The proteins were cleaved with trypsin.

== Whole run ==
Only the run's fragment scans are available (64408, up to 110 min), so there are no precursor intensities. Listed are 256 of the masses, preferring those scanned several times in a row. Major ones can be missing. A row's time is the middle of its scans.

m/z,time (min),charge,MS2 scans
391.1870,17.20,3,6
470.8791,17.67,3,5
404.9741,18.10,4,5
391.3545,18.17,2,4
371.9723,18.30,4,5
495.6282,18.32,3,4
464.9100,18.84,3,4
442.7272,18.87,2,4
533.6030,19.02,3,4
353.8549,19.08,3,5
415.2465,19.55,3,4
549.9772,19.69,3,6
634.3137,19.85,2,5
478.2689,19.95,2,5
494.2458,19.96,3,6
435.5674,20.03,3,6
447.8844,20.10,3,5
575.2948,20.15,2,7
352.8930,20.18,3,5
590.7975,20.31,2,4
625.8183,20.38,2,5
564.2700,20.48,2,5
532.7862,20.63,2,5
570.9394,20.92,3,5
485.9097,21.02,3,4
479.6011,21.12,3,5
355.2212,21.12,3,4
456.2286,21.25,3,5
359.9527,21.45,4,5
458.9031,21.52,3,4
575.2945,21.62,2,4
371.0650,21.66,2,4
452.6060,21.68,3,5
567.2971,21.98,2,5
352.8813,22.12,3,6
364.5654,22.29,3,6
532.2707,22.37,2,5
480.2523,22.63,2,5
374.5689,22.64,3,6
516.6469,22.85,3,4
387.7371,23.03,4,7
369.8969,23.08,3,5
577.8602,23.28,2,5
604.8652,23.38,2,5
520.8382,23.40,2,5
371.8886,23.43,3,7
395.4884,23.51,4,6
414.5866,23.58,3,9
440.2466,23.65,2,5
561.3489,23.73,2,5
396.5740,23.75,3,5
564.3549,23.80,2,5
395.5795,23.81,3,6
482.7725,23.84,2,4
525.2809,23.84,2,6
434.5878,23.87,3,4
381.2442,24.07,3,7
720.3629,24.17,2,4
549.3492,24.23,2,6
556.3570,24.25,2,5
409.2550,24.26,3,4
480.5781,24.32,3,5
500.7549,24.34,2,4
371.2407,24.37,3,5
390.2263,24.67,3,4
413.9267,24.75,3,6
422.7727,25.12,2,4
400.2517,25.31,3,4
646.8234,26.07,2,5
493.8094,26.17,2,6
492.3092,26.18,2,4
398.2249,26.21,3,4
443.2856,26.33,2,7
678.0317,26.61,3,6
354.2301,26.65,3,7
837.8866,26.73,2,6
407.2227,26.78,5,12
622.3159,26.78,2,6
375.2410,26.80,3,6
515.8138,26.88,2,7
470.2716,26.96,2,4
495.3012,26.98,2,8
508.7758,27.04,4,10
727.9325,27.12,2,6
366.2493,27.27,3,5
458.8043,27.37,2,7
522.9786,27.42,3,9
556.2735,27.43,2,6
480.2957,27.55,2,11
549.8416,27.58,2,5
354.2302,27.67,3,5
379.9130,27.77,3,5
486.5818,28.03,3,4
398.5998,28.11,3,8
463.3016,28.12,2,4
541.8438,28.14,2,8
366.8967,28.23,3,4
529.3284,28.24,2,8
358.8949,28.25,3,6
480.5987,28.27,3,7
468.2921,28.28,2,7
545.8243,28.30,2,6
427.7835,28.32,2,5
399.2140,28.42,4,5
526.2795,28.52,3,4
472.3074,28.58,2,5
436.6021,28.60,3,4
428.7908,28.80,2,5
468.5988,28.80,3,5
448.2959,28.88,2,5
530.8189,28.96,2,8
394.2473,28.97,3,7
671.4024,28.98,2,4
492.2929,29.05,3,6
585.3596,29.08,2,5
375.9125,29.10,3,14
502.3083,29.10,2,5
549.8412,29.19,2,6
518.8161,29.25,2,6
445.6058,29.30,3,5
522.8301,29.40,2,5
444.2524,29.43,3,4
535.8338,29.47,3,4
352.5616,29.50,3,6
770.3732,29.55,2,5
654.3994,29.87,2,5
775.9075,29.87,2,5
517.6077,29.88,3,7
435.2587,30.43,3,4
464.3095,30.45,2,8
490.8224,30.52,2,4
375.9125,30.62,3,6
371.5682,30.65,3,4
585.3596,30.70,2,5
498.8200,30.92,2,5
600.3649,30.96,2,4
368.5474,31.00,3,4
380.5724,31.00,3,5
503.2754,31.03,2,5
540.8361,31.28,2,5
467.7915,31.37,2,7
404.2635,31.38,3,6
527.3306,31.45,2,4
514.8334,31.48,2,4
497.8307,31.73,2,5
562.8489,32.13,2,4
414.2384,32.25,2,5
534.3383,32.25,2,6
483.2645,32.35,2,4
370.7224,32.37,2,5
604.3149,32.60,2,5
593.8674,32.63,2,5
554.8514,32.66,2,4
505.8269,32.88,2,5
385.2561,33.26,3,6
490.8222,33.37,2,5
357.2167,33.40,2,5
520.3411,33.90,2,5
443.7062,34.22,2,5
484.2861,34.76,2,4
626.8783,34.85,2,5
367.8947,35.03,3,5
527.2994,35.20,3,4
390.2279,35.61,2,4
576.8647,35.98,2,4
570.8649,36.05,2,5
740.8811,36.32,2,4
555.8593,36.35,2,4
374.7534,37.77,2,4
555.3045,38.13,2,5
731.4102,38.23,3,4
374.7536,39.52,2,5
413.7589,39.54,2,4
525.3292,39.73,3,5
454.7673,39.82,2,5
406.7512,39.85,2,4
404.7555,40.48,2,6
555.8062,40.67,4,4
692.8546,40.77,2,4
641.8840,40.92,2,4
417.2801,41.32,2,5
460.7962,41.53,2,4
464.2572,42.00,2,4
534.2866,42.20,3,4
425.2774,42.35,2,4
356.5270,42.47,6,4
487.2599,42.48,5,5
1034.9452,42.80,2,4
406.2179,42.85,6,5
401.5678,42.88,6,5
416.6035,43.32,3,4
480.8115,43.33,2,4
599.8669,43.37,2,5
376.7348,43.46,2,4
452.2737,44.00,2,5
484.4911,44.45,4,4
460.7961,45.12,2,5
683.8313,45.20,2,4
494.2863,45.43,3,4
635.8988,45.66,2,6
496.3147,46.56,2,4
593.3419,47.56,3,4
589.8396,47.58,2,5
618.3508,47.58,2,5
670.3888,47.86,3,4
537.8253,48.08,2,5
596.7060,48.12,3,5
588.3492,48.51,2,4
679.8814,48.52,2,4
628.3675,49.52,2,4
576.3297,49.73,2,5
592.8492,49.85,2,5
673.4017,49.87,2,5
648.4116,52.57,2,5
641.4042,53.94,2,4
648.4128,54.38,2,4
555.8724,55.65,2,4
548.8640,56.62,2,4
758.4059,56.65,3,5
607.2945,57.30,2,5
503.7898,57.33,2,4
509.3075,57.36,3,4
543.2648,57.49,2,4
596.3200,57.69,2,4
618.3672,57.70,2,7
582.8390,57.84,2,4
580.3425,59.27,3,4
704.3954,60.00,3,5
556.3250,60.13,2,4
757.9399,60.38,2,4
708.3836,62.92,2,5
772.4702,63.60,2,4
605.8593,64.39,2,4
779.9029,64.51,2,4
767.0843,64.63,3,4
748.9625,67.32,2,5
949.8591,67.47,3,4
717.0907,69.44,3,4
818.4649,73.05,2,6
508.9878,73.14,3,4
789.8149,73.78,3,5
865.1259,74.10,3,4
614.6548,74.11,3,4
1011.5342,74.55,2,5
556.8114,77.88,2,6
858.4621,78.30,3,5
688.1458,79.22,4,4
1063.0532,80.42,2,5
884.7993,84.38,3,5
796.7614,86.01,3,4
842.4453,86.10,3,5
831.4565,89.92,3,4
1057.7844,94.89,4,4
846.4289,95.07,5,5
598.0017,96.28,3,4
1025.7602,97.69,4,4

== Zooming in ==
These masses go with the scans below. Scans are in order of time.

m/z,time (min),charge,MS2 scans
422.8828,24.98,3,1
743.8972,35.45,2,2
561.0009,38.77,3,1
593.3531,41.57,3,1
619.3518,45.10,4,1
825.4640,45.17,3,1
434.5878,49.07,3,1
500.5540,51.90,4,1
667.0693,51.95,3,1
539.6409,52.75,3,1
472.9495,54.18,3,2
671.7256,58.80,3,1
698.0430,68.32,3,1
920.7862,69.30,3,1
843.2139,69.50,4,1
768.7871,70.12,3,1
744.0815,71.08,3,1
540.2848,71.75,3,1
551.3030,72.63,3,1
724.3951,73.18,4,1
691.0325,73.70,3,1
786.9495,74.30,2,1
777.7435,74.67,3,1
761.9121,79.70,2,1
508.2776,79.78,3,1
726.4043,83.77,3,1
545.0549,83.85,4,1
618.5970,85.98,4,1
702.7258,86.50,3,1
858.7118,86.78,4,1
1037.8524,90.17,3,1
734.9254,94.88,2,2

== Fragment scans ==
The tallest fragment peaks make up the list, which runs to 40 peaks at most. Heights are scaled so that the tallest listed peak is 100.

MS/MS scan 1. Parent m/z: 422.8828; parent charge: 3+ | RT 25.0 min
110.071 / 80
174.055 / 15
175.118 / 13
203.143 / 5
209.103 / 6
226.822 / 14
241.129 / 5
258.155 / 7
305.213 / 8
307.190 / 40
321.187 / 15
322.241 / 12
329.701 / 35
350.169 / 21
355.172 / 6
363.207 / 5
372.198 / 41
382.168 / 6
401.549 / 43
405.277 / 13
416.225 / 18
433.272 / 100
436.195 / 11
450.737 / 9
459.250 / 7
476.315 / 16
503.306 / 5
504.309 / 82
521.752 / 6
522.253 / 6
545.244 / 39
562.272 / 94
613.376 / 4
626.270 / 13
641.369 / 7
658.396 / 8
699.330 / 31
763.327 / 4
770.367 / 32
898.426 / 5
Assigned peaks: 110.071 -> imm(H) | 175.118 -> y1 | 209.103 -> AH internal | 258.155 -> y2-64 | 305.213 -> cleaved tag | 321.187 -> b3^2 | 350.169 -> y5-64^2 | 372.198 -> y3-64 | 382.168 -> y5^2 | 401.549 -> prec-64^3 | 405.277 -> a1 | 416.225 -> b4^2 | 433.272 -> b1 | 436.195 -> y3 | 476.315 -> a2 | 504.309 -> b2 | 562.272 -> y4-64 | 613.376 -> a3 | 626.270 -> y4 | 641.369 -> b3 | 699.330 -> y5-64 | 763.327 -> y5 | 770.367 -> y6-64
Putative peptide: (+304.21)-QAHW(+3.99)NM(+15.99)R [90%]

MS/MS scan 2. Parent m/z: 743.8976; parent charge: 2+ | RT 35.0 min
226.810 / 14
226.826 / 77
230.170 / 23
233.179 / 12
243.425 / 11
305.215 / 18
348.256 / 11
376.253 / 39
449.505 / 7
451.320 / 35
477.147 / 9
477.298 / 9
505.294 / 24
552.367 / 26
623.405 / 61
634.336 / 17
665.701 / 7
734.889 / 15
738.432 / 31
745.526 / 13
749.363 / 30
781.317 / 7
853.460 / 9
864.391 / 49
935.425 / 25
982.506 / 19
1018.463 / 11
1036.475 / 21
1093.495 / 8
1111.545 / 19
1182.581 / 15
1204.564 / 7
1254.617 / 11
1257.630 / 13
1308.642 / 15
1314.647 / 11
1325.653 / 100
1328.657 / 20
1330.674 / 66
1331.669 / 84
Assigned peaks: 305.215 -> cleaved tag | 348.256 -> a1 | 376.253 -> b1 | 451.320 -> y1 | 477.298 -> a2 | 505.294 -> b2 | 552.367 -> y2 | 623.405 -> y3 | 634.336 -> b3 | 734.889 -> prec-18^2 | 738.432 -> y4 | 749.363 -> b4 | 853.460 -> y5 | 864.391 -> b5 | 935.425 -> b6 | 982.506 -> y6 | 1018.463 -> b7-18 | 1036.475 -> b7 | 1111.545 -> y7
Putative peptide: (+304.21)-AEEDDATK(+304.21) [99%]

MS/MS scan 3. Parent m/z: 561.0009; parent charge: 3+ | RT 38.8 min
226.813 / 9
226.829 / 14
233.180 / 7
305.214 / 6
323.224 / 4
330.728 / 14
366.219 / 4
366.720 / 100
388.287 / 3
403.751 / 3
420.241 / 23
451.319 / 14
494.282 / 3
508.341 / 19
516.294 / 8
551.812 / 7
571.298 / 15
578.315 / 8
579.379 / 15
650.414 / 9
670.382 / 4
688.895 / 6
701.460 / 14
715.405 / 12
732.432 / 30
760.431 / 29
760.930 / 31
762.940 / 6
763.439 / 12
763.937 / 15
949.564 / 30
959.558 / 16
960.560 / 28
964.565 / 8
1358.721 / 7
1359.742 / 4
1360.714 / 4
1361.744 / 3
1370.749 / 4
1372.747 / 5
Assigned peaks: 305.214 -> cleaved tag | 366.720 -> b4^2 | 451.319 -> y1 | 508.341 -> y2 | 516.294 -> b7^2 | 551.812 -> b8^2 | 579.379 -> y3 | 650.414 -> y4 | 715.405 -> b4-17 | 732.432 -> b4 | 949.564 -> y7
Putative peptide: (+304.21)-RVGDPTTAAGK(+304.21) [99%]

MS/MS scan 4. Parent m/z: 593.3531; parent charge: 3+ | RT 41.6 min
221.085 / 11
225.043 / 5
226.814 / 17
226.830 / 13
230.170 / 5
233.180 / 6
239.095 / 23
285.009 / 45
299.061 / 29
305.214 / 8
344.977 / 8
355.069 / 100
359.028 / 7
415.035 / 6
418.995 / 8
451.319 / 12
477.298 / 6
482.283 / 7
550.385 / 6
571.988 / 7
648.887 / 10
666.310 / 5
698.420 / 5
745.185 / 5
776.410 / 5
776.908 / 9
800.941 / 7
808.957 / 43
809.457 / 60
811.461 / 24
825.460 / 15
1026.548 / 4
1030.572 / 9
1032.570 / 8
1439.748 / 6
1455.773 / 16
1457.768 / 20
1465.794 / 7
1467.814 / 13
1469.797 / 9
Assigned peaks: 305.214 -> cleaved tag | 477.298 -> b3^2 | 482.283 -> y4 | 648.887 -> b6^2 | 698.420 -> b7^2 | 825.460 -> y7
Putative peptide: (+304.21)-K(+304.21)TDLTEVHAR [90%]

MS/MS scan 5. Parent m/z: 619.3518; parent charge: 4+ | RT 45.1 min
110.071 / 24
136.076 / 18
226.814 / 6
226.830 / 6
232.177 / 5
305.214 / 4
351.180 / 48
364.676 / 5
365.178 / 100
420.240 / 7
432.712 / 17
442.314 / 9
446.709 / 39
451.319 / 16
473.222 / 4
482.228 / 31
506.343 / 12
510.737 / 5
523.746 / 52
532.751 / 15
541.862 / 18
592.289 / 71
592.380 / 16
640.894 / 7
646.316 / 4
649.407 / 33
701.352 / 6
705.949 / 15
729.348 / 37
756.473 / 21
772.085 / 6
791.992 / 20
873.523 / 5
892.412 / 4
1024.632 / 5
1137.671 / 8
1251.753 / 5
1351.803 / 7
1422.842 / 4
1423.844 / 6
Assigned peaks: 110.071 -> imm(H) | 136.076 -> imm(Y) | 305.214 -> cleaved tag | 365.178 -> b4^2 | 420.240 -> b1 | 442.314 -> y2^2 | 446.709 -> b5^2 | 451.319 -> y1 | 473.222 -> b6-18^2 | 482.228 -> b6^2 | 506.343 -> y3^2 | 523.746 -> b7-18^2 | 532.751 -> b7^2 | 541.862 -> y4^2 | 592.289 -> b3 | 592.380 -> y5^2 | 640.894 -> y6-17^2 | 646.316 -> b9^2 | 649.407 -> y6^2 | 701.352 -> a4 | 705.949 -> y7^2 | 729.348 -> b4 | 756.473 -> y8^2 | 791.992 -> y9^2 | 873.523 -> y10^2 | 892.412 -> b5
Putative peptide: (+304.21)-DGDHYATLNTAQK(+304.21)K(+304.21) [99%]

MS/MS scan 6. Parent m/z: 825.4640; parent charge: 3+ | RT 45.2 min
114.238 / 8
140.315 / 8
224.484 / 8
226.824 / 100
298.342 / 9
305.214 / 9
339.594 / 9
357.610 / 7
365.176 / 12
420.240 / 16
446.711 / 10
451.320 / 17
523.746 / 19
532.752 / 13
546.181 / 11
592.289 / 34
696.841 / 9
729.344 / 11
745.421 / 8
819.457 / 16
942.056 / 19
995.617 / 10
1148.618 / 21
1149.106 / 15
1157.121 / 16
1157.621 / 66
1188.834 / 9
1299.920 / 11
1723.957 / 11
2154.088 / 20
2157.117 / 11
The same neutral mass as scan 5, at another charge and at about the same time. The peaks in common include that scan's b1, b3, b4, b4^2, b5^2, b7^2 and y1.
Assigned peaks: 305.214 -> cleaved tag | 365.176 -> b4^2 | 420.240 -> b1 | 446.711 -> b5^2 | 451.320 -> y1 | 523.746 -> b7-18^2 | 532.752 -> b7^2 | 592.289 -> b3 | 696.841 -> b10^2 | 729.344 -> b4 | 819.457 -> prec-18^3 | 942.056 -> y11^2
Putative peptide: (+304.21)-DGDHYATLNTAQK(+304.21)K(+304.21) [99%]

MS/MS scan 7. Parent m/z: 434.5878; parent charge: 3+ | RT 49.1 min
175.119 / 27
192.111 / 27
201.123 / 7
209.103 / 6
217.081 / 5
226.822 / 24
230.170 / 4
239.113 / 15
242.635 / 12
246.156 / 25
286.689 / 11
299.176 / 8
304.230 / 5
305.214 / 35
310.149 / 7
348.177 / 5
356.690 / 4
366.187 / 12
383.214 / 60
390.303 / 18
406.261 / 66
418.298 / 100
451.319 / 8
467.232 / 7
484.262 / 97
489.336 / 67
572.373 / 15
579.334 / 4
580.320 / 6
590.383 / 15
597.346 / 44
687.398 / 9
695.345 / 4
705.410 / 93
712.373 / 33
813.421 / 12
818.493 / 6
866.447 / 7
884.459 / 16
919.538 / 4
Assigned peaks: 175.119 -> y1 | 192.111 -> y3^2 | 209.103 -> HA internal | 217.081 -> TD internal | 239.113 -> TH internal | 242.635 -> y4^2 | 246.156 -> y2 | 299.176 -> y5^2 | 305.214 -> cleaved tag | 310.149 -> THA internal | 348.177 -> y6-17^2 | 356.690 -> y6^2 | 366.187 -> y3-17 | 383.214 -> y3 | 390.303 -> a1 | 418.298 -> b1 | 467.232 -> y4-17 | 484.262 -> y4 | 489.336 -> b2 | 572.373 -> b3-18 | 579.334 -> y5-18 | 580.320 -> y5-17 | 590.383 -> b3 | 597.346 -> y5 | 687.398 -> b4-18 | 695.345 -> y6-17 | 705.410 -> b4 | 712.373 -> y6 | 813.421 -> y7 | 818.493 -> b5 | 866.447 -> y8-18 | 884.459 -> y8 | 919.538 -> b6
Putative peptide: (+304.21)-LATDLTHAR [99%]

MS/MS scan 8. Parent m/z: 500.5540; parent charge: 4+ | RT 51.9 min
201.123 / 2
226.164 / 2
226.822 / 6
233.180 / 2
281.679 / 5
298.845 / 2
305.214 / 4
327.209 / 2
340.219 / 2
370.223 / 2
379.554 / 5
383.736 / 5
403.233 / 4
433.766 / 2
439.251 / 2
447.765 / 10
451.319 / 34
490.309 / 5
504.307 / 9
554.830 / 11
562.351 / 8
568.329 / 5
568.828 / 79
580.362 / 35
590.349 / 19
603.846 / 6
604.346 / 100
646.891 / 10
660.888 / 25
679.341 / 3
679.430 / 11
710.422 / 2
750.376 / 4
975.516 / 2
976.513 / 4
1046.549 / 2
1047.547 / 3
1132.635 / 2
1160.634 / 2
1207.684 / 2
Assigned peaks: 226.164 -> y1^2 | 281.679 -> y2-18^2 | 298.845 -> b5^3 | 305.214 -> cleaved tag | 340.219 -> y3^2 | 379.554 -> b7^3 | 383.736 -> b4^2 | 403.233 -> b8^3 | 439.251 -> b5-17^2 | 447.765 -> b5^2 | 451.319 -> y1 | 504.307 -> b6^2 | 562.351 -> y2-18 | 568.828 -> b7^2 | 580.362 -> y2 | 604.346 -> b8^2 | 660.888 -> b9^2 | 679.430 -> y3 | 710.422 -> b10^2 | 1207.684 -> b8
Putative peptide: (+304.21)-ARPHQLEAIVEK(+304.21) [99%]

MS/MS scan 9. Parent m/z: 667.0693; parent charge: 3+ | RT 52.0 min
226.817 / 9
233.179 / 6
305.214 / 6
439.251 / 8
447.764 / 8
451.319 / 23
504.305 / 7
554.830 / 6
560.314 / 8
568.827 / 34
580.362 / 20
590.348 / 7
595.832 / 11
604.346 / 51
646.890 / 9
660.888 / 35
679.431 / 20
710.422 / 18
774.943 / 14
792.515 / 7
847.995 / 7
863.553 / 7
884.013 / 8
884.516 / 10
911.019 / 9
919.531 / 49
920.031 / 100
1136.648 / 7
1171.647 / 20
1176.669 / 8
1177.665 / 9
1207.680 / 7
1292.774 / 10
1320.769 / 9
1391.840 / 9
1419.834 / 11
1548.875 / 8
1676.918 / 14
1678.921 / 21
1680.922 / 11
The same neutral mass as scan 8, in a different charge state and at about the same time. Recurring here: that scan's b7^2, b8, b8^2, b9^2, b10^2, y1, y2 and y3.
Assigned peaks: 305.214 -> cleaved tag | 439.251 -> b5-17^2 | 447.764 -> b5^2 | 451.319 -> y1 | 504.305 -> b6^2 | 560.314 -> b7-17^2 | 568.827 -> b7^2 | 580.362 -> y2 | 595.832 -> b8-17^2 | 604.346 -> b8^2 | 660.888 -> b9^2 | 679.431 -> y3 | 710.422 -> b10^2 | 774.943 -> b11^2 | 792.515 -> y4 | 863.553 -> y5 | 1136.648 -> b7 | 1207.680 -> b8 | 1292.774 -> a9 | 1320.769 -> b9 | 1391.840 -> a10 | 1419.834 -> b10 | 1548.875 -> b11
Putative peptide: (+304.21)-ARPHQLEAIVEK(+304.21) [99%]

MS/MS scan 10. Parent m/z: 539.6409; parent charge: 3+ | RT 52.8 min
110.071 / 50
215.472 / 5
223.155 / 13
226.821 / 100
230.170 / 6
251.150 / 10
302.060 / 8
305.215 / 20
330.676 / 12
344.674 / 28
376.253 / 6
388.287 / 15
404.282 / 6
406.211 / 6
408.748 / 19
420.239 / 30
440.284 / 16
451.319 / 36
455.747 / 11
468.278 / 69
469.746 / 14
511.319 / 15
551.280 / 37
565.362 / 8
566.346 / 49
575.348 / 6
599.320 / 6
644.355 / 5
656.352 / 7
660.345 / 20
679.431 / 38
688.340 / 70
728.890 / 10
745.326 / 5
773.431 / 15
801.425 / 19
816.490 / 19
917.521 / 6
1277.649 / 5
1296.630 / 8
Assigned peaks: 110.071 -> imm(H) | 223.155 -> HI-28 internal | 251.150 -> HI internal | 305.215 -> cleaved tag | 344.674 -> b3^2 | 408.748 -> y4^2 | 420.239 -> b1 | 451.319 -> y1 | 469.746 -> b5^2 | 551.280 -> b2 | 566.346 -> y2 | 660.345 -> a3 | 679.431 -> y3 | 688.340 -> b3 | 773.431 -> a4 | 801.425 -> b4 | 816.490 -> y4
Putative peptide: (+304.21)-DMHIHLDK(+304.21) [99%]

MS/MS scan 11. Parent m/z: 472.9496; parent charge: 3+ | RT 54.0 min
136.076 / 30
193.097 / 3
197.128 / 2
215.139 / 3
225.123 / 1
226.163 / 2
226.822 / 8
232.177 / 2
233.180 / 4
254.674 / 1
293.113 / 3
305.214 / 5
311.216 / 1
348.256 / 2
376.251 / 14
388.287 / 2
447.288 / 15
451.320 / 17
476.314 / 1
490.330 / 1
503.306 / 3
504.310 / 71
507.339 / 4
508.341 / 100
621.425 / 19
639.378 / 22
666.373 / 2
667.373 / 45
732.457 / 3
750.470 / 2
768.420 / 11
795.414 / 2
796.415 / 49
Assigned peaks: 136.076 -> imm(Y) | 226.163 -> y1^2 | 254.674 -> y2^2 | 293.113 -> YE internal | 305.214 -> cleaved tag | 311.216 -> y3^2 | 348.256 -> a1 | 376.251 -> b1 | 447.288 -> b2 | 451.320 -> y1 | 476.314 -> a3 | 490.330 -> y2-18 | 504.310 -> b3 | 508.341 -> y2 | 621.425 -> y3 | 639.378 -> a4 | 667.373 -> b4 | 732.457 -> y4-18 | 750.470 -> y4 | 768.420 -> a5 | 796.415 -> b5
Putative peptide: (+304.21)-AAGYELGK(+304.21) [99%]

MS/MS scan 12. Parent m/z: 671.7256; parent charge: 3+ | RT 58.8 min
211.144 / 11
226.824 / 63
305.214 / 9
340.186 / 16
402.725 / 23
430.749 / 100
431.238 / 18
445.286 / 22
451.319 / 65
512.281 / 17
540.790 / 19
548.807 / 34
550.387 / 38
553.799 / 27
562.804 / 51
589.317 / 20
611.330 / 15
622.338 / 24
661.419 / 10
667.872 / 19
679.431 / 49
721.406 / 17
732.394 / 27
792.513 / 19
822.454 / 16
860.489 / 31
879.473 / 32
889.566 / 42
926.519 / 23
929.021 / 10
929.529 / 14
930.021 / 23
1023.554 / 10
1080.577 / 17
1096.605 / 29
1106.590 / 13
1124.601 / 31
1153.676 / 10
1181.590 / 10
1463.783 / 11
Assigned peaks: 211.144 -> PL internal | 305.214 -> cleaved tag | 340.186 -> PLE internal | 430.749 -> b6^2 | 445.286 -> y5^2 | 451.319 -> y1 | 512.281 -> b7^2 | 550.387 -> y2 | 553.799 -> b8-18^2 | 562.804 -> b8^2 | 611.330 -> b9^2 | 661.419 -> y3-18 | 667.872 -> b10^2 | 679.431 -> y3 | 732.394 -> b11^2 | 792.513 -> y4 | 860.489 -> b6 | 889.566 -> y5 | 1023.554 -> b7 | 1096.605 -> a8 | 1106.590 -> b8-18 | 1124.601 -> b8 | 1153.676 -> y7 | 1463.783 -> b11
Putative peptide: (+304.21)-RVAGGDYTPLEVK(+304.21) [99%]

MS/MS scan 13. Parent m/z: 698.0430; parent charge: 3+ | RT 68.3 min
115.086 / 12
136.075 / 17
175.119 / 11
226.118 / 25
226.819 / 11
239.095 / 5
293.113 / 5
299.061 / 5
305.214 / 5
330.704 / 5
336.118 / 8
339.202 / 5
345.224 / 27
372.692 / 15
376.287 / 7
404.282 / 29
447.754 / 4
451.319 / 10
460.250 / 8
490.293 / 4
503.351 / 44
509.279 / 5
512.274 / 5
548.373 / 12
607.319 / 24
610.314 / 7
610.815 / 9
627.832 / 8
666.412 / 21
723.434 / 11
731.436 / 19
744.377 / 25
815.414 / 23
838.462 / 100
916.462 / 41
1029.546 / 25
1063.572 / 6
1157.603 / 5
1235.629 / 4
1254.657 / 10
Assigned peaks: 136.075 -> imm(Y) | 175.119 -> y1 | 226.118 -> PQ internal | 305.214 -> cleaved tag | 336.118 -> YGD internal | 339.202 -> PQL internal | 345.224 -> y3 | 372.692 -> y6^2 | 376.287 -> a1 | 404.282 -> b1 | 460.250 -> y4 | 503.351 -> b2 | 607.319 -> y5 | 627.832 -> y11^2 | 666.412 -> b3 | 723.434 -> b4 | 744.377 -> y6 | 815.414 -> y7 | 838.462 -> b5 | 916.462 -> y8 | 1029.546 -> y9 | 1063.572 -> b7 | 1157.603 -> y10 | 1254.657 -> y11
Putative peptide: (+304.21)-VVYGDPQLTAHFDAVR [99%]

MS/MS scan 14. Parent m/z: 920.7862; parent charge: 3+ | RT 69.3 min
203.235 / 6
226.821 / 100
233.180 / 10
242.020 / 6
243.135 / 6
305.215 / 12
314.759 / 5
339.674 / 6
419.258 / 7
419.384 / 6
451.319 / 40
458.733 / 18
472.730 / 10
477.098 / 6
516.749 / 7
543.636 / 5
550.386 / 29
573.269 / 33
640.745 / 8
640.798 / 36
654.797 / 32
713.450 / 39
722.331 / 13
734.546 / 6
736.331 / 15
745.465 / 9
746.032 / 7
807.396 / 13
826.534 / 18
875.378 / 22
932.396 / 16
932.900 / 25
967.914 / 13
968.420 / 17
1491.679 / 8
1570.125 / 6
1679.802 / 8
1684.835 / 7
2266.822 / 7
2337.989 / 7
Assigned peaks: 305.215 -> cleaved tag | 419.258 -> b1 | 451.319 -> y1 | 472.730 -> b5^2 | 550.386 -> y2 | 573.269 -> b8^2 | 654.797 -> b9^2 | 713.450 -> y3 | 736.331 -> b10^2 | 807.396 -> b4 | 826.534 -> y4 | 875.378 -> b12^2 | 932.396 -> b13^2 | 932.900 -> b13^2 M+1 | 967.914 -> b14^2 | 968.420 -> b14^2 M+1
Putative peptide: (+304.21)-NWSDHSGGYYYDNALYVK(+304.21) [99%]

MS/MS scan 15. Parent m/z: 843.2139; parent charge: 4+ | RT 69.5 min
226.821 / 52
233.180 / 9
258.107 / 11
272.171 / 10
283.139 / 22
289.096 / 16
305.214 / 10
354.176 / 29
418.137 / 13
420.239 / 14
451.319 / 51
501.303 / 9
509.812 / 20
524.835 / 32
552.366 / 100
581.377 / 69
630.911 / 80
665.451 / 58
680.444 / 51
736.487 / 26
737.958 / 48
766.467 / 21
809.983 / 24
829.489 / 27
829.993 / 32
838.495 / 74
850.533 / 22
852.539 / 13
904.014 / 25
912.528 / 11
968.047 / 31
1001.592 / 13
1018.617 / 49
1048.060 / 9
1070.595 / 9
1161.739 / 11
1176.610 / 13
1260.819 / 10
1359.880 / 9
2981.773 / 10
Assigned peaks: 258.107 -> QE internal | 283.139 -> PAN internal | 289.096 -> QC(+57.02) internal | 305.214 -> cleaved tag | 354.176 -> PANA internal | 418.137 -> C(+57.02)QE internal | 420.239 -> b1 | 451.319 -> y1 | 501.303 -> y7-17^2 | 509.812 -> y7^2 | 524.835 -> b4^2 | 552.366 -> y2 | 581.377 -> b5^2 | 630.911 -> b6^2 | 665.451 -> y3 | 680.444 -> b7^2 | 736.487 -> y4 | 737.958 -> b8^2 | 766.467 -> b9^2 | 809.983 -> b10^2 | 829.489 -> b11-18^2 | 829.993 -> b11-18^2 M+1 | 838.495 -> b11^2 | 850.533 -> y5 | 852.539 -> b2 | 904.014 -> b12^2 | 968.047 -> b13^2 | 1001.592 -> y7-17 | 1018.617 -> y7 | 1048.060 -> b14^2 | 1161.739 -> b5 | 1176.610 -> b16^2 | 1260.819 -> b6 | 1359.880 -> b7
Putative peptide: (+304.21)-DK(+304.21)PVIVVDGSGMQC(+57.02)QEPANALTK(+304.21) [99%]

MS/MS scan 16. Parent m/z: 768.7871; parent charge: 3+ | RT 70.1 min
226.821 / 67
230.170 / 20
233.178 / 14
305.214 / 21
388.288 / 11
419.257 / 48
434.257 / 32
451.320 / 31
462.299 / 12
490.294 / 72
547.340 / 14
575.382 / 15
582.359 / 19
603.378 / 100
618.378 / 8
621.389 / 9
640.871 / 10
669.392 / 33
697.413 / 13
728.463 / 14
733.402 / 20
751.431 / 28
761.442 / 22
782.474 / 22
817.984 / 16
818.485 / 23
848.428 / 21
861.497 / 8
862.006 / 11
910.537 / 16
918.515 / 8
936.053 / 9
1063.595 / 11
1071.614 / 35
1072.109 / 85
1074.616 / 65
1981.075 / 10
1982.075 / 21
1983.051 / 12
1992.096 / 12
Assigned peaks: 305.214 -> cleaved tag | 434.257 -> b1 | 451.320 -> y1 | 547.340 -> b2 | 582.359 -> y2 | 618.378 -> b3 | 640.871 -> b6^2 | 669.392 -> y3 | 697.413 -> b7^2 | 728.463 -> y7^2 | 733.402 -> b4 | 761.442 -> b8^2 | 782.474 -> y4 | 817.984 -> b9^2 | 818.485 -> b9^2 M+1 | 848.428 -> b5 | 861.497 -> b10^2 | 862.006 -> b10^2 M+1 | 910.537 -> y5 | 918.515 -> b11-17^2
Putative peptide: (+304.21)-EIADDK(+304.21)LQLSMK(+304.21) isolated at M+1 [99%]

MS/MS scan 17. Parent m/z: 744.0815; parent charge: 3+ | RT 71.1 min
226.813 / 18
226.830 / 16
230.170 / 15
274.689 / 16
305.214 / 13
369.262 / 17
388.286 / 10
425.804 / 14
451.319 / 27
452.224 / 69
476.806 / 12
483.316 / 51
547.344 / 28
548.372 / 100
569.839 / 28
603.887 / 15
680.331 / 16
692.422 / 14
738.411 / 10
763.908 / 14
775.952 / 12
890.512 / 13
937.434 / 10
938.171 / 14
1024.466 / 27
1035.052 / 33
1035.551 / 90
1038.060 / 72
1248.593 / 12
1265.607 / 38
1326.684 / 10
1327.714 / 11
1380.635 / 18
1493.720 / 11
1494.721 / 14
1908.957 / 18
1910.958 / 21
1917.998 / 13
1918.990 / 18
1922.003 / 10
Assigned peaks: 305.214 -> cleaved tag | 369.262 -> b1^2 | 425.804 -> b2^2 | 452.224 -> y3 | 483.316 -> b3^2 | 547.344 -> b4^2 | 603.887 -> b5^2 | 680.331 -> y5 | 738.411 -> prec-17^3 | 775.952 -> b8^2 | 937.434 -> y7 | 1024.466 -> y8 | 1248.593 -> y10-17 | 1265.607 -> y10 | 1380.635 -> y11 | 1493.720 -> y12 | 1494.721 -> y12 M+1
Putative peptide: (+304.21)-K(+304.21)IDQLSQELDNYR [99%]

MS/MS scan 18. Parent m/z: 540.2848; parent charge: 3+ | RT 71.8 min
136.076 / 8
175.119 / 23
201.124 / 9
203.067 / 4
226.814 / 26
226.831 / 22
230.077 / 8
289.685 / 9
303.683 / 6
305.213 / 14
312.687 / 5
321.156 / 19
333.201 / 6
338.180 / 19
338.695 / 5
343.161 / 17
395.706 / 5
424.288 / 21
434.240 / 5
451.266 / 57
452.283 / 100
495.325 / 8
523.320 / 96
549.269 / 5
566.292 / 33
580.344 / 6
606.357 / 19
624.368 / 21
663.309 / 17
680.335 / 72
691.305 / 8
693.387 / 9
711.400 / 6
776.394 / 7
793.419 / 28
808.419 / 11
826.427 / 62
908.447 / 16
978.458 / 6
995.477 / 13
Assigned peaks: 136.076 -> imm(Y) | 175.119 -> y1 | 203.067 -> SD internal | 230.077 -> ND internal | 305.213 -> cleaved tag | 321.156 -> y2-17 | 338.180 -> y2 | 343.161 -> DLN internal | 424.288 -> a1 | 434.240 -> y3-17 | 451.266 -> y3 | 452.283 -> b1 | 495.325 -> a2 | 523.320 -> b2 | 549.269 -> y4-17 | 566.292 -> y4 | 606.357 -> b3-18 | 624.368 -> b3 | 663.309 -> y5-17 | 680.335 -> y5 | 693.387 -> b4-18 | 711.400 -> b4 | 776.394 -> y6-17 | 793.419 -> y6 | 808.419 -> b5-18 | 826.427 -> b5 | 908.447 -> y7 | 978.458 -> y8-17 | 995.477 -> y8
Putative peptide: (+304.21)-FATSDLNDLYR [99%]

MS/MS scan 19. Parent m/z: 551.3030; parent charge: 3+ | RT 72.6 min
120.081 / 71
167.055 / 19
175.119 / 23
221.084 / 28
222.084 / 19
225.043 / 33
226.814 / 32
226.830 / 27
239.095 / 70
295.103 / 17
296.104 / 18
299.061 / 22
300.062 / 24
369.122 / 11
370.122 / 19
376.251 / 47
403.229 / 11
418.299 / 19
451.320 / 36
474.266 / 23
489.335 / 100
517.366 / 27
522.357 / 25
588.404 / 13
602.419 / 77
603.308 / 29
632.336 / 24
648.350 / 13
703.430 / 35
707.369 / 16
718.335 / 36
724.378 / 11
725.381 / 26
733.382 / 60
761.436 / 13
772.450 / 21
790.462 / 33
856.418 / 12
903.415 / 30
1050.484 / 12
Assigned peaks: 120.081 -> imm(F) | 175.119 -> y1 | 376.251 -> b1 | 403.229 -> y3 | 474.266 -> y4 | 489.335 -> b2 | 602.419 -> b3 | 603.308 -> y5 | 718.335 -> y6 | 903.415 -> y8 | 1050.484 -> y9
Putative peptide: (+304.21)-ALIFGQDEAIDR [99%]

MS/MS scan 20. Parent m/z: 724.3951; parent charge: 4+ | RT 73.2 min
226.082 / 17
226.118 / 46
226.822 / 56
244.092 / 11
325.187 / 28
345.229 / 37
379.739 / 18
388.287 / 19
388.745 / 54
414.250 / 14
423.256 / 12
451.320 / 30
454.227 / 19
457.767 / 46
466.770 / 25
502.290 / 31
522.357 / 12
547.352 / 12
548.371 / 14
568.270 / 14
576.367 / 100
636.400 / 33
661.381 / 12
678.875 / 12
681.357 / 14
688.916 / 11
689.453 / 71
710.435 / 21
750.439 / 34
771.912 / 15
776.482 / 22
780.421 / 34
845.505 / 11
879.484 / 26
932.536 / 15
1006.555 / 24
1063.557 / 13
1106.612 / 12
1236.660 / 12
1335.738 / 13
Assigned peaks: 226.082 -> EN-18 internal | 226.118 -> PQ internal | 244.092 -> EN internal | 325.187 -> VPQ internal | 454.227 -> PQVE internal | 547.352 -> NK(+304.21) internal | 548.371 -> a3 | 568.270 -> PQVEN internal | 576.367 -> b3 | 636.400 -> y3 | 681.357 -> PQVENL internal | 689.453 -> b4 | 750.439 -> y4 | 771.912 -> y11-17^2 | 776.482 -> b5 | 780.421 -> y11^2 | 845.505 -> b6-18 | 879.484 -> y5 | 932.536 -> b7-18 | 1106.612 -> y7 | 1335.738 -> b12
Putative peptide: (+304.21)-TGLLSSSAASGVPQVENLENK(+304.21)GQ [90%]

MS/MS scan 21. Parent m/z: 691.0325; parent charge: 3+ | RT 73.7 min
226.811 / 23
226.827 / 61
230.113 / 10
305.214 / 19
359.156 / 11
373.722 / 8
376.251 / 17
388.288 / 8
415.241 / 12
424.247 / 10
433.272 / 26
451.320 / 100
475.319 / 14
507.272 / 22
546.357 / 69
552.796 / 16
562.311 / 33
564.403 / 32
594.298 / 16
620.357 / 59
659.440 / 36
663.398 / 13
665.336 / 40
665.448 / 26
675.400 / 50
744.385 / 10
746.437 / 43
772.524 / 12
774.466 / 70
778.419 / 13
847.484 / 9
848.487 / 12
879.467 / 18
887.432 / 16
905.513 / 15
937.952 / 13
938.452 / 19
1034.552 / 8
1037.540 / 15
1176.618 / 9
Assigned peaks: 305.214 -> cleaved tag | 376.251 -> b1 | 475.319 -> b2 | 546.357 -> b3 | 594.298 -> y5 | 659.440 -> b4 | 665.336 -> y6 | 774.466 -> b5 | 778.419 -> y7 | 879.467 -> y8 | 905.513 -> b6 | 1034.552 -> b7 | 1037.540 -> y10
Putative peptide: (+304.21)-AVAIDMESATIAAQGYR [99%]

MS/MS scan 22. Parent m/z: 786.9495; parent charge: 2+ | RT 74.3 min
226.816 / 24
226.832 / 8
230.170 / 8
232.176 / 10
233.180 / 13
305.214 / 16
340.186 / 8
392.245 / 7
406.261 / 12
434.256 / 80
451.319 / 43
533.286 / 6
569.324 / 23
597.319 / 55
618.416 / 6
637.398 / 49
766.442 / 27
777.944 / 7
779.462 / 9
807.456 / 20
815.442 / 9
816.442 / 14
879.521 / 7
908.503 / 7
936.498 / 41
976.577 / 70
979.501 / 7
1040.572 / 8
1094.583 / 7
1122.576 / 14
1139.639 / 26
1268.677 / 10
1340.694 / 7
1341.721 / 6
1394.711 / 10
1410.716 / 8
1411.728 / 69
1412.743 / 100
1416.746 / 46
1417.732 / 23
Assigned peaks: 305.214 -> cleaved tag | 340.186 -> PLE internal | 406.261 -> a1 | 434.256 -> b1 | 451.319 -> y1 | 569.324 -> a2 | 597.319 -> b2 | 637.398 -> y2 | 766.442 -> y3 | 777.944 -> prec-18^2 | 779.462 -> a4 | 807.456 -> b4 | 879.521 -> y4 | 908.503 -> a5 | 936.498 -> b5 | 976.577 -> y5 | 1094.583 -> a6 | 1122.576 -> b6 | 1139.639 -> y6
Putative peptide: (+304.21)-EYPLEWK(+304.21) [99%]

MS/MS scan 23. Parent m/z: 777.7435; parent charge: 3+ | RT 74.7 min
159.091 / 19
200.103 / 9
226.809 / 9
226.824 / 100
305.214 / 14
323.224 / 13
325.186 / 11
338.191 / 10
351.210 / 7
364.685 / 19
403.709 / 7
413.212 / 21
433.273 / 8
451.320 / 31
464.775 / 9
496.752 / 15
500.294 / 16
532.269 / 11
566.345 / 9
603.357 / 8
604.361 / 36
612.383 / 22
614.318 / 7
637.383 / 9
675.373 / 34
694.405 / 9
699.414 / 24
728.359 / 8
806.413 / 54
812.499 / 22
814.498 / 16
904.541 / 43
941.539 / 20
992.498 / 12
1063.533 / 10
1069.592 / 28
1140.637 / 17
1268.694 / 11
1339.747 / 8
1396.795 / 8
Assigned peaks: 159.091 -> imm(W) | 305.214 -> cleaved tag | 325.186 -> PQV internal | 433.273 -> b1 | 612.383 -> y5 | 675.373 -> b3 | 699.414 -> y6 | 806.413 -> b4 | 812.499 -> y7 | 941.539 -> y8 | 992.498 -> b5 | 1063.533 -> b6 | 1069.592 -> y9 | 1140.637 -> y10 | 1268.694 -> y11
Putative peptide: (+304.21)-QNQMWAQAQELSPQVIR [99%]
Probable co-eluting peptide: (+304.21)-EGLPINAQTSIPLENK(+304.21) [z=3] - 451.320 -> y1 | 604.361 -> b3 | 694.405 -> y3 | 814.498 -> b5 | 904.541 -> y5

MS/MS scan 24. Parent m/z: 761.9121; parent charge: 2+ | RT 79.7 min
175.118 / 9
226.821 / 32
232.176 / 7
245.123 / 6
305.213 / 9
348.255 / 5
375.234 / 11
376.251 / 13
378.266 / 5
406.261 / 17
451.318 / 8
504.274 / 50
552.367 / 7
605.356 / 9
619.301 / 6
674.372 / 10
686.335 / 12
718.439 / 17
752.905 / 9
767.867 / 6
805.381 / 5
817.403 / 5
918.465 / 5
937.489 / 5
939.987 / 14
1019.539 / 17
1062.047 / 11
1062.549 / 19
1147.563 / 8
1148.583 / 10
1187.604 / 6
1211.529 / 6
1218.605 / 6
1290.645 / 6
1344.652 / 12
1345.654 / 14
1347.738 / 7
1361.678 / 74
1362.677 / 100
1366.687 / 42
Assigned peaks: 175.118 -> y1 | 245.123 -> y2-17 | 305.213 -> cleaved tag | 348.255 -> a1 | 375.234 -> y3 | 376.251 -> b1 | 504.274 -> y4 | 605.356 -> b3 | 619.301 -> y5 | 718.439 -> b4 | 752.905 -> prec-18^2 | 805.381 -> y6 | 918.465 -> y7 | 1019.539 -> b6 | 1147.563 -> y9 | 1148.583 -> b7
Putative peptide: (+304.21)-AQTLWDELSR [99%]

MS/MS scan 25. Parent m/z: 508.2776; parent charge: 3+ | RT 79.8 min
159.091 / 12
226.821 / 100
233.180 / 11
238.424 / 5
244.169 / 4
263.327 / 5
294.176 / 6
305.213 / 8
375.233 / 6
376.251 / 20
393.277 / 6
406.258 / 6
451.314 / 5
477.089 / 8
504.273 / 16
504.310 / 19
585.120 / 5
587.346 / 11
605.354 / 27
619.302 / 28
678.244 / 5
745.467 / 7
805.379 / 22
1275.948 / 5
Same neutral mass as scan 24, in a different charge state and at about the same time. Shared peaks include that scan's b1, b3, y3, y4, y5 and y6.
Assigned peaks: 159.091 -> imm(W) | 305.213 -> cleaved tag | 375.233 -> y3 | 376.251 -> b1 | 504.273 -> y4 | 504.310 -> b2 | 587.346 -> b3-18 | 605.354 -> b3 | 619.302 -> y5 | 805.379 -> y6
Putative peptide: (+304.21)-AQTLWDELSR [99%]

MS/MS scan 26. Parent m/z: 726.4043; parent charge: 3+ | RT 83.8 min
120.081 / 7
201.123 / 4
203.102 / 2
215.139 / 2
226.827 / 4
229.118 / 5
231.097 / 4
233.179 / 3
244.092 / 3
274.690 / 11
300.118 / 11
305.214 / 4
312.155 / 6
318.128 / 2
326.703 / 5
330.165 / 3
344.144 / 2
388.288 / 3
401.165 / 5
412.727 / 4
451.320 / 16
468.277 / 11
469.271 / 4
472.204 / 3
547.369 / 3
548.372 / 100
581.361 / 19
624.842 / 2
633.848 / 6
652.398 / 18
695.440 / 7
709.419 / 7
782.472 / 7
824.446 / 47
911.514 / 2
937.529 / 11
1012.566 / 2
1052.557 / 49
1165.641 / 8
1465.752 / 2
Assigned peaks: 120.081 -> imm(F) | 201.123 -> DI-28 internal | 203.102 -> TE-28 internal | 215.139 -> IT internal | 229.118 -> DI internal | 231.097 -> TE internal | 244.092 -> AGD internal | 274.690 -> y2^2 | 300.118 -> TES-18 internal | 305.214 -> cleaved tag | 312.155 -> DIT-18 internal | 318.128 -> TES internal | 330.165 -> DIT internal | 344.144 -> DID internal | 401.165 -> GDID internal | 451.320 -> y1 | 468.277 -> b1 | 548.372 -> y2 | 581.361 -> b2 | 652.398 -> b3 | 695.440 -> y3 | 709.419 -> b4 | 782.472 -> y4 | 824.446 -> b5 | 911.514 -> y5 | 937.529 -> b6 | 1012.566 -> y6 | 1052.557 -> b7 | 1165.641 -> b8
Putative peptide: (+304.21)-YLAGDIDITESFPK(+304.21) [99%]

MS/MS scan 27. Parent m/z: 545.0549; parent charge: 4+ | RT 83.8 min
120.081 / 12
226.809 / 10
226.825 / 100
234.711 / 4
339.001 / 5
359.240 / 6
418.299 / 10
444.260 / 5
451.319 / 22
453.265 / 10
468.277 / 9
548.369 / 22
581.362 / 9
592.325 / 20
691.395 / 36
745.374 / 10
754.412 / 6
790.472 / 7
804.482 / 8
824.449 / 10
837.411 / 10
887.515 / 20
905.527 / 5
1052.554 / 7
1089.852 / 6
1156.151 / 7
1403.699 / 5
Same neutral mass as scan 26, in a different charge state and at about the same time. Recurring here: that scan's b1, b2, b5, b7, y1 and y2.
Assigned peaks: 120.081 -> imm(F) | 451.319 -> y1 | 468.277 -> b1 | 548.369 -> y2 | 581.362 -> b2 | 754.412 -> y11-18^2 | 824.449 -> b5 | 1052.554 -> b7
Putative peptide: (+304.21)-YLAGDIDITESFPK(+304.21) [90%]

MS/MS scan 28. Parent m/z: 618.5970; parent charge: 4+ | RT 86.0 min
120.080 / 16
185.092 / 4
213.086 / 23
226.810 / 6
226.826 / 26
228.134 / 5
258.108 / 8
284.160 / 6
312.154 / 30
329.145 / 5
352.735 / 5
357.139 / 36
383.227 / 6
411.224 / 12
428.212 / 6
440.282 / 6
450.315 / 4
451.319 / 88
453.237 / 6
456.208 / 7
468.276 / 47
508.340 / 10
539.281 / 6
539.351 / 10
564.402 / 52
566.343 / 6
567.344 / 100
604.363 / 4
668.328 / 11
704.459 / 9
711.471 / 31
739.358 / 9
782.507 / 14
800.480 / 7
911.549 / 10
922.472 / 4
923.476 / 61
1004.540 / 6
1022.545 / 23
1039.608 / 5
Assigned peaks: 120.080 -> imm(F) | 185.092 -> PS internal | 213.086 -> PD internal | 228.134 -> VQ internal | 258.108 -> QE internal | 284.160 -> VPS internal | 312.154 -> DVP internal | 329.145 -> QEA internal | 357.139 -> PSGD internal | 411.224 -> VPDV internal | 428.212 -> VQEA internal | 440.282 -> a1 | 451.319 -> y1 | 456.208 -> PSGDV internal | 468.276 -> b1 | 539.281 -> PDVVQ internal | 539.351 -> a2 | 564.402 -> y2 | 567.344 -> b2 | 711.471 -> y3 | 782.507 -> y4 | 911.549 -> y5 | 923.476 -> b6 | 1004.540 -> b7-18 | 1022.545 -> b7 | 1039.608 -> y6
Putative peptide: (+304.21)-YVPSGDVPDVVQEAFIK(+304.21) [99%]

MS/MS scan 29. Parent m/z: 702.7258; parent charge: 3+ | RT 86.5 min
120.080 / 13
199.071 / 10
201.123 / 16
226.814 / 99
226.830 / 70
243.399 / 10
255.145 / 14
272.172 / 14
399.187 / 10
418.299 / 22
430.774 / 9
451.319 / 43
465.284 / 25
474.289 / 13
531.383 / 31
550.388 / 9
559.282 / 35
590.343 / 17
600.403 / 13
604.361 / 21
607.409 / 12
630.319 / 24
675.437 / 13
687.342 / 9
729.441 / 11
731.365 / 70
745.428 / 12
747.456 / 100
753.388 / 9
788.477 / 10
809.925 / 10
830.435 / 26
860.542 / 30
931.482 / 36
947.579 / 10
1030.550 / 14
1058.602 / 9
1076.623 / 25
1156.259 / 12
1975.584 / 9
Assigned peaks: 201.123 -> LS internal | 255.145 -> y2-17 | 272.172 -> y2 | 418.299 -> b1 | 531.383 -> b2 | 559.282 -> y5 | 600.403 -> b3-18 | 630.319 -> y6 | 729.441 -> b4-18 | 731.365 -> y7 | 747.456 -> b4 | 830.435 -> y8 | 860.542 -> b5 | 931.482 -> y9 | 947.579 -> b6 | 1030.550 -> y10 | 1058.602 -> b7-18 | 1076.623 -> b7
Putative peptide: (+304.21)-ILSEISEVTVTAGETPR [99%]

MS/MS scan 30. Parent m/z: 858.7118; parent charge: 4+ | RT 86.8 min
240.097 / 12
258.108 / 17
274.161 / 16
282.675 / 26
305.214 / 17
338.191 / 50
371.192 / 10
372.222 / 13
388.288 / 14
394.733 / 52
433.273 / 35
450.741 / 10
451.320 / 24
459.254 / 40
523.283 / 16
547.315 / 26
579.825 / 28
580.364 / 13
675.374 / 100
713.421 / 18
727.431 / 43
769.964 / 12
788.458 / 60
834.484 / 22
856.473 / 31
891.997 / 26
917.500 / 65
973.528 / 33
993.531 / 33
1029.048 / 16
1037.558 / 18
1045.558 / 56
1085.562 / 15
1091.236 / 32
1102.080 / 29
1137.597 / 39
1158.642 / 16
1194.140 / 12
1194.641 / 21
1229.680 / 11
Assigned peaks: 240.097 -> EQ-18 internal | 258.108 -> EQ internal | 305.214 -> cleaved tag | 371.192 -> QLE internal | 433.273 -> b1 | 451.320 -> y1 | 547.315 -> b2 | 580.364 -> y2 | 675.374 -> b3 | 713.421 -> y6^2 | 727.431 -> y3 | 769.964 -> y7^2 | 788.458 -> b4 | 834.484 -> y8^2 | 856.473 -> y4 | 891.997 -> y9^2 | 917.500 -> b5 | 973.528 -> y10^2 | 993.531 -> y5 | 1029.048 -> y11-17^2 | 1037.558 -> y11^2 | 1045.558 -> b6 | 1102.080 -> y12^2 | 1137.597 -> y13^2 | 1158.642 -> b7 | 1194.140 -> y14^2 | 1194.641 -> y14^2 M+1 | 1229.680 -> b8
Putative peptide: (+304.21)-QNQLEQLAEQYDELK(+304.21)HEFEK(+304.21) [99%]

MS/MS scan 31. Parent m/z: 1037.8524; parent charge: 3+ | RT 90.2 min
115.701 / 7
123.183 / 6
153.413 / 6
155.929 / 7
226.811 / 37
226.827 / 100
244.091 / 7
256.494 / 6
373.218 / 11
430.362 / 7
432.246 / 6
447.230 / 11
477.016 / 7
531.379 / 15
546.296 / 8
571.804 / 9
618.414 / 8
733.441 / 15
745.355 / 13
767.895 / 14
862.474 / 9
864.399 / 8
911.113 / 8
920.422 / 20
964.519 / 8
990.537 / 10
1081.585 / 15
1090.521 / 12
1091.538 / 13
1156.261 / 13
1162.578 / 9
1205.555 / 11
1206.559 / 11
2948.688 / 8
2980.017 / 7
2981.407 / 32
Assigned peaks: 447.230 -> y4 | 531.379 -> b2 | 618.414 -> b3 | 733.441 -> b4 | 862.474 -> b5 | 920.422 -> y9 | 990.537 -> b6 | 1090.521 -> y11 | 1205.555 -> y12 | 1206.559 -> y12 M+1
Putative peptide: (+304.21)-LISDEQTSENLTSAIDGLGGMLDSANR [90%]

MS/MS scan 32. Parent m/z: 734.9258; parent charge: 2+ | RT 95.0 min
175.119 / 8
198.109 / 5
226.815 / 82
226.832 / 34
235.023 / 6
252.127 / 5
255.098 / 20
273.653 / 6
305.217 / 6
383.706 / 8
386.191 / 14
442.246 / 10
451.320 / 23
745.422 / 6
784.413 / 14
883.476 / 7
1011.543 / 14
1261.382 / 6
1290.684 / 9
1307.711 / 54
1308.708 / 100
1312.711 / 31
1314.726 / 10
Assigned peaks: none
Putative peptide: no peptide assigned

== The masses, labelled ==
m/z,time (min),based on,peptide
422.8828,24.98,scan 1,(+304.21)-QAHW(+3.99)NM(+15.99)R
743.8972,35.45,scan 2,(+304.21)-AEEDDATK(+304.21)
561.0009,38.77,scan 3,(+304.21)-RVGDPTTAAGK(+304.21)
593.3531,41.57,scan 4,(+304.21)-K(+304.21)TDLTEVHAR
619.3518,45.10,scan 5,(+304.21)-DGDHYATLNTAQK(+304.21)K(+304.21)
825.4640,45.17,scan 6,(+304.21)-DGDHYATLNTAQK(+304.21)K(+304.21)
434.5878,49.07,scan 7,(+304.21)-LATDLTHAR
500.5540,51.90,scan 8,(+304.21)-ARPHQLEAIVEK(+304.21)
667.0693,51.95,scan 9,(+304.21)-ARPHQLEAIVEK(+304.21)
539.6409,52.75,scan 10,(+304.21)-DMHIHLDK(+304.21)
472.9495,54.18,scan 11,(+304.21)-AAGYELGK(+304.21)
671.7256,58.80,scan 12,(+304.21)-RVAGGDYTPLEVK(+304.21)
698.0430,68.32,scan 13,(+304.21)-VVYGDPQLTAHFDAVR
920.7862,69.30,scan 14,(+304.21)-NWSDHSGGYYYDNALYVK(+304.21)
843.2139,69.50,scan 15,(+304.21)-DK(+304.21)PVIVVDGSGMQC(+57.02)QEPANALTK(+304.21)
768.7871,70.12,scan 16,(+304.21)-EIADDK(+304.21)LQLSMK(+304.21) isolated at M+1
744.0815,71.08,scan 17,(+304.21)-K(+304.21)IDQLSQELDNYR
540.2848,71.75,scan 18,(+304.21)-FATSDLNDLYR
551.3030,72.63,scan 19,(+304.21)-ALIFGQDEAIDR
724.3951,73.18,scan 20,(+304.21)-TGLLSSSAASGVPQVENLENK(+304.21)GQ
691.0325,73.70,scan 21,(+304.21)-AVAIDMESATIAAQGYR
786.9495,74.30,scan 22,(+304.21)-EYPLEWK(+304.21)
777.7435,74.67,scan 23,(+304.21)-QNQMWAQAQELSPQVIR
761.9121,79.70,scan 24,(+304.21)-AQTLWDELSR
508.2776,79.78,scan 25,(+304.21)-AQTLWDELSR
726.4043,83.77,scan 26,(+304.21)-YLAGDIDITESFPK(+304.21)
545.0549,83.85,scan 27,(+304.21)-YLAGDIDITESFPK(+304.21)
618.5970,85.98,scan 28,(+304.21)-YVPSGDVPDVVQEAFIK(+304.21)
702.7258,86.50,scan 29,(+304.21)-ILSEISEVTVTAGETPR
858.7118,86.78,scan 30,(+304.21)-QNQLEQLAEQYDELK(+304.21)HEFEK(+304.21)
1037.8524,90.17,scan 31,(+304.21)-LISDEQTSENLTSAIDGLGGMLDSANR
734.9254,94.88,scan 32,unknown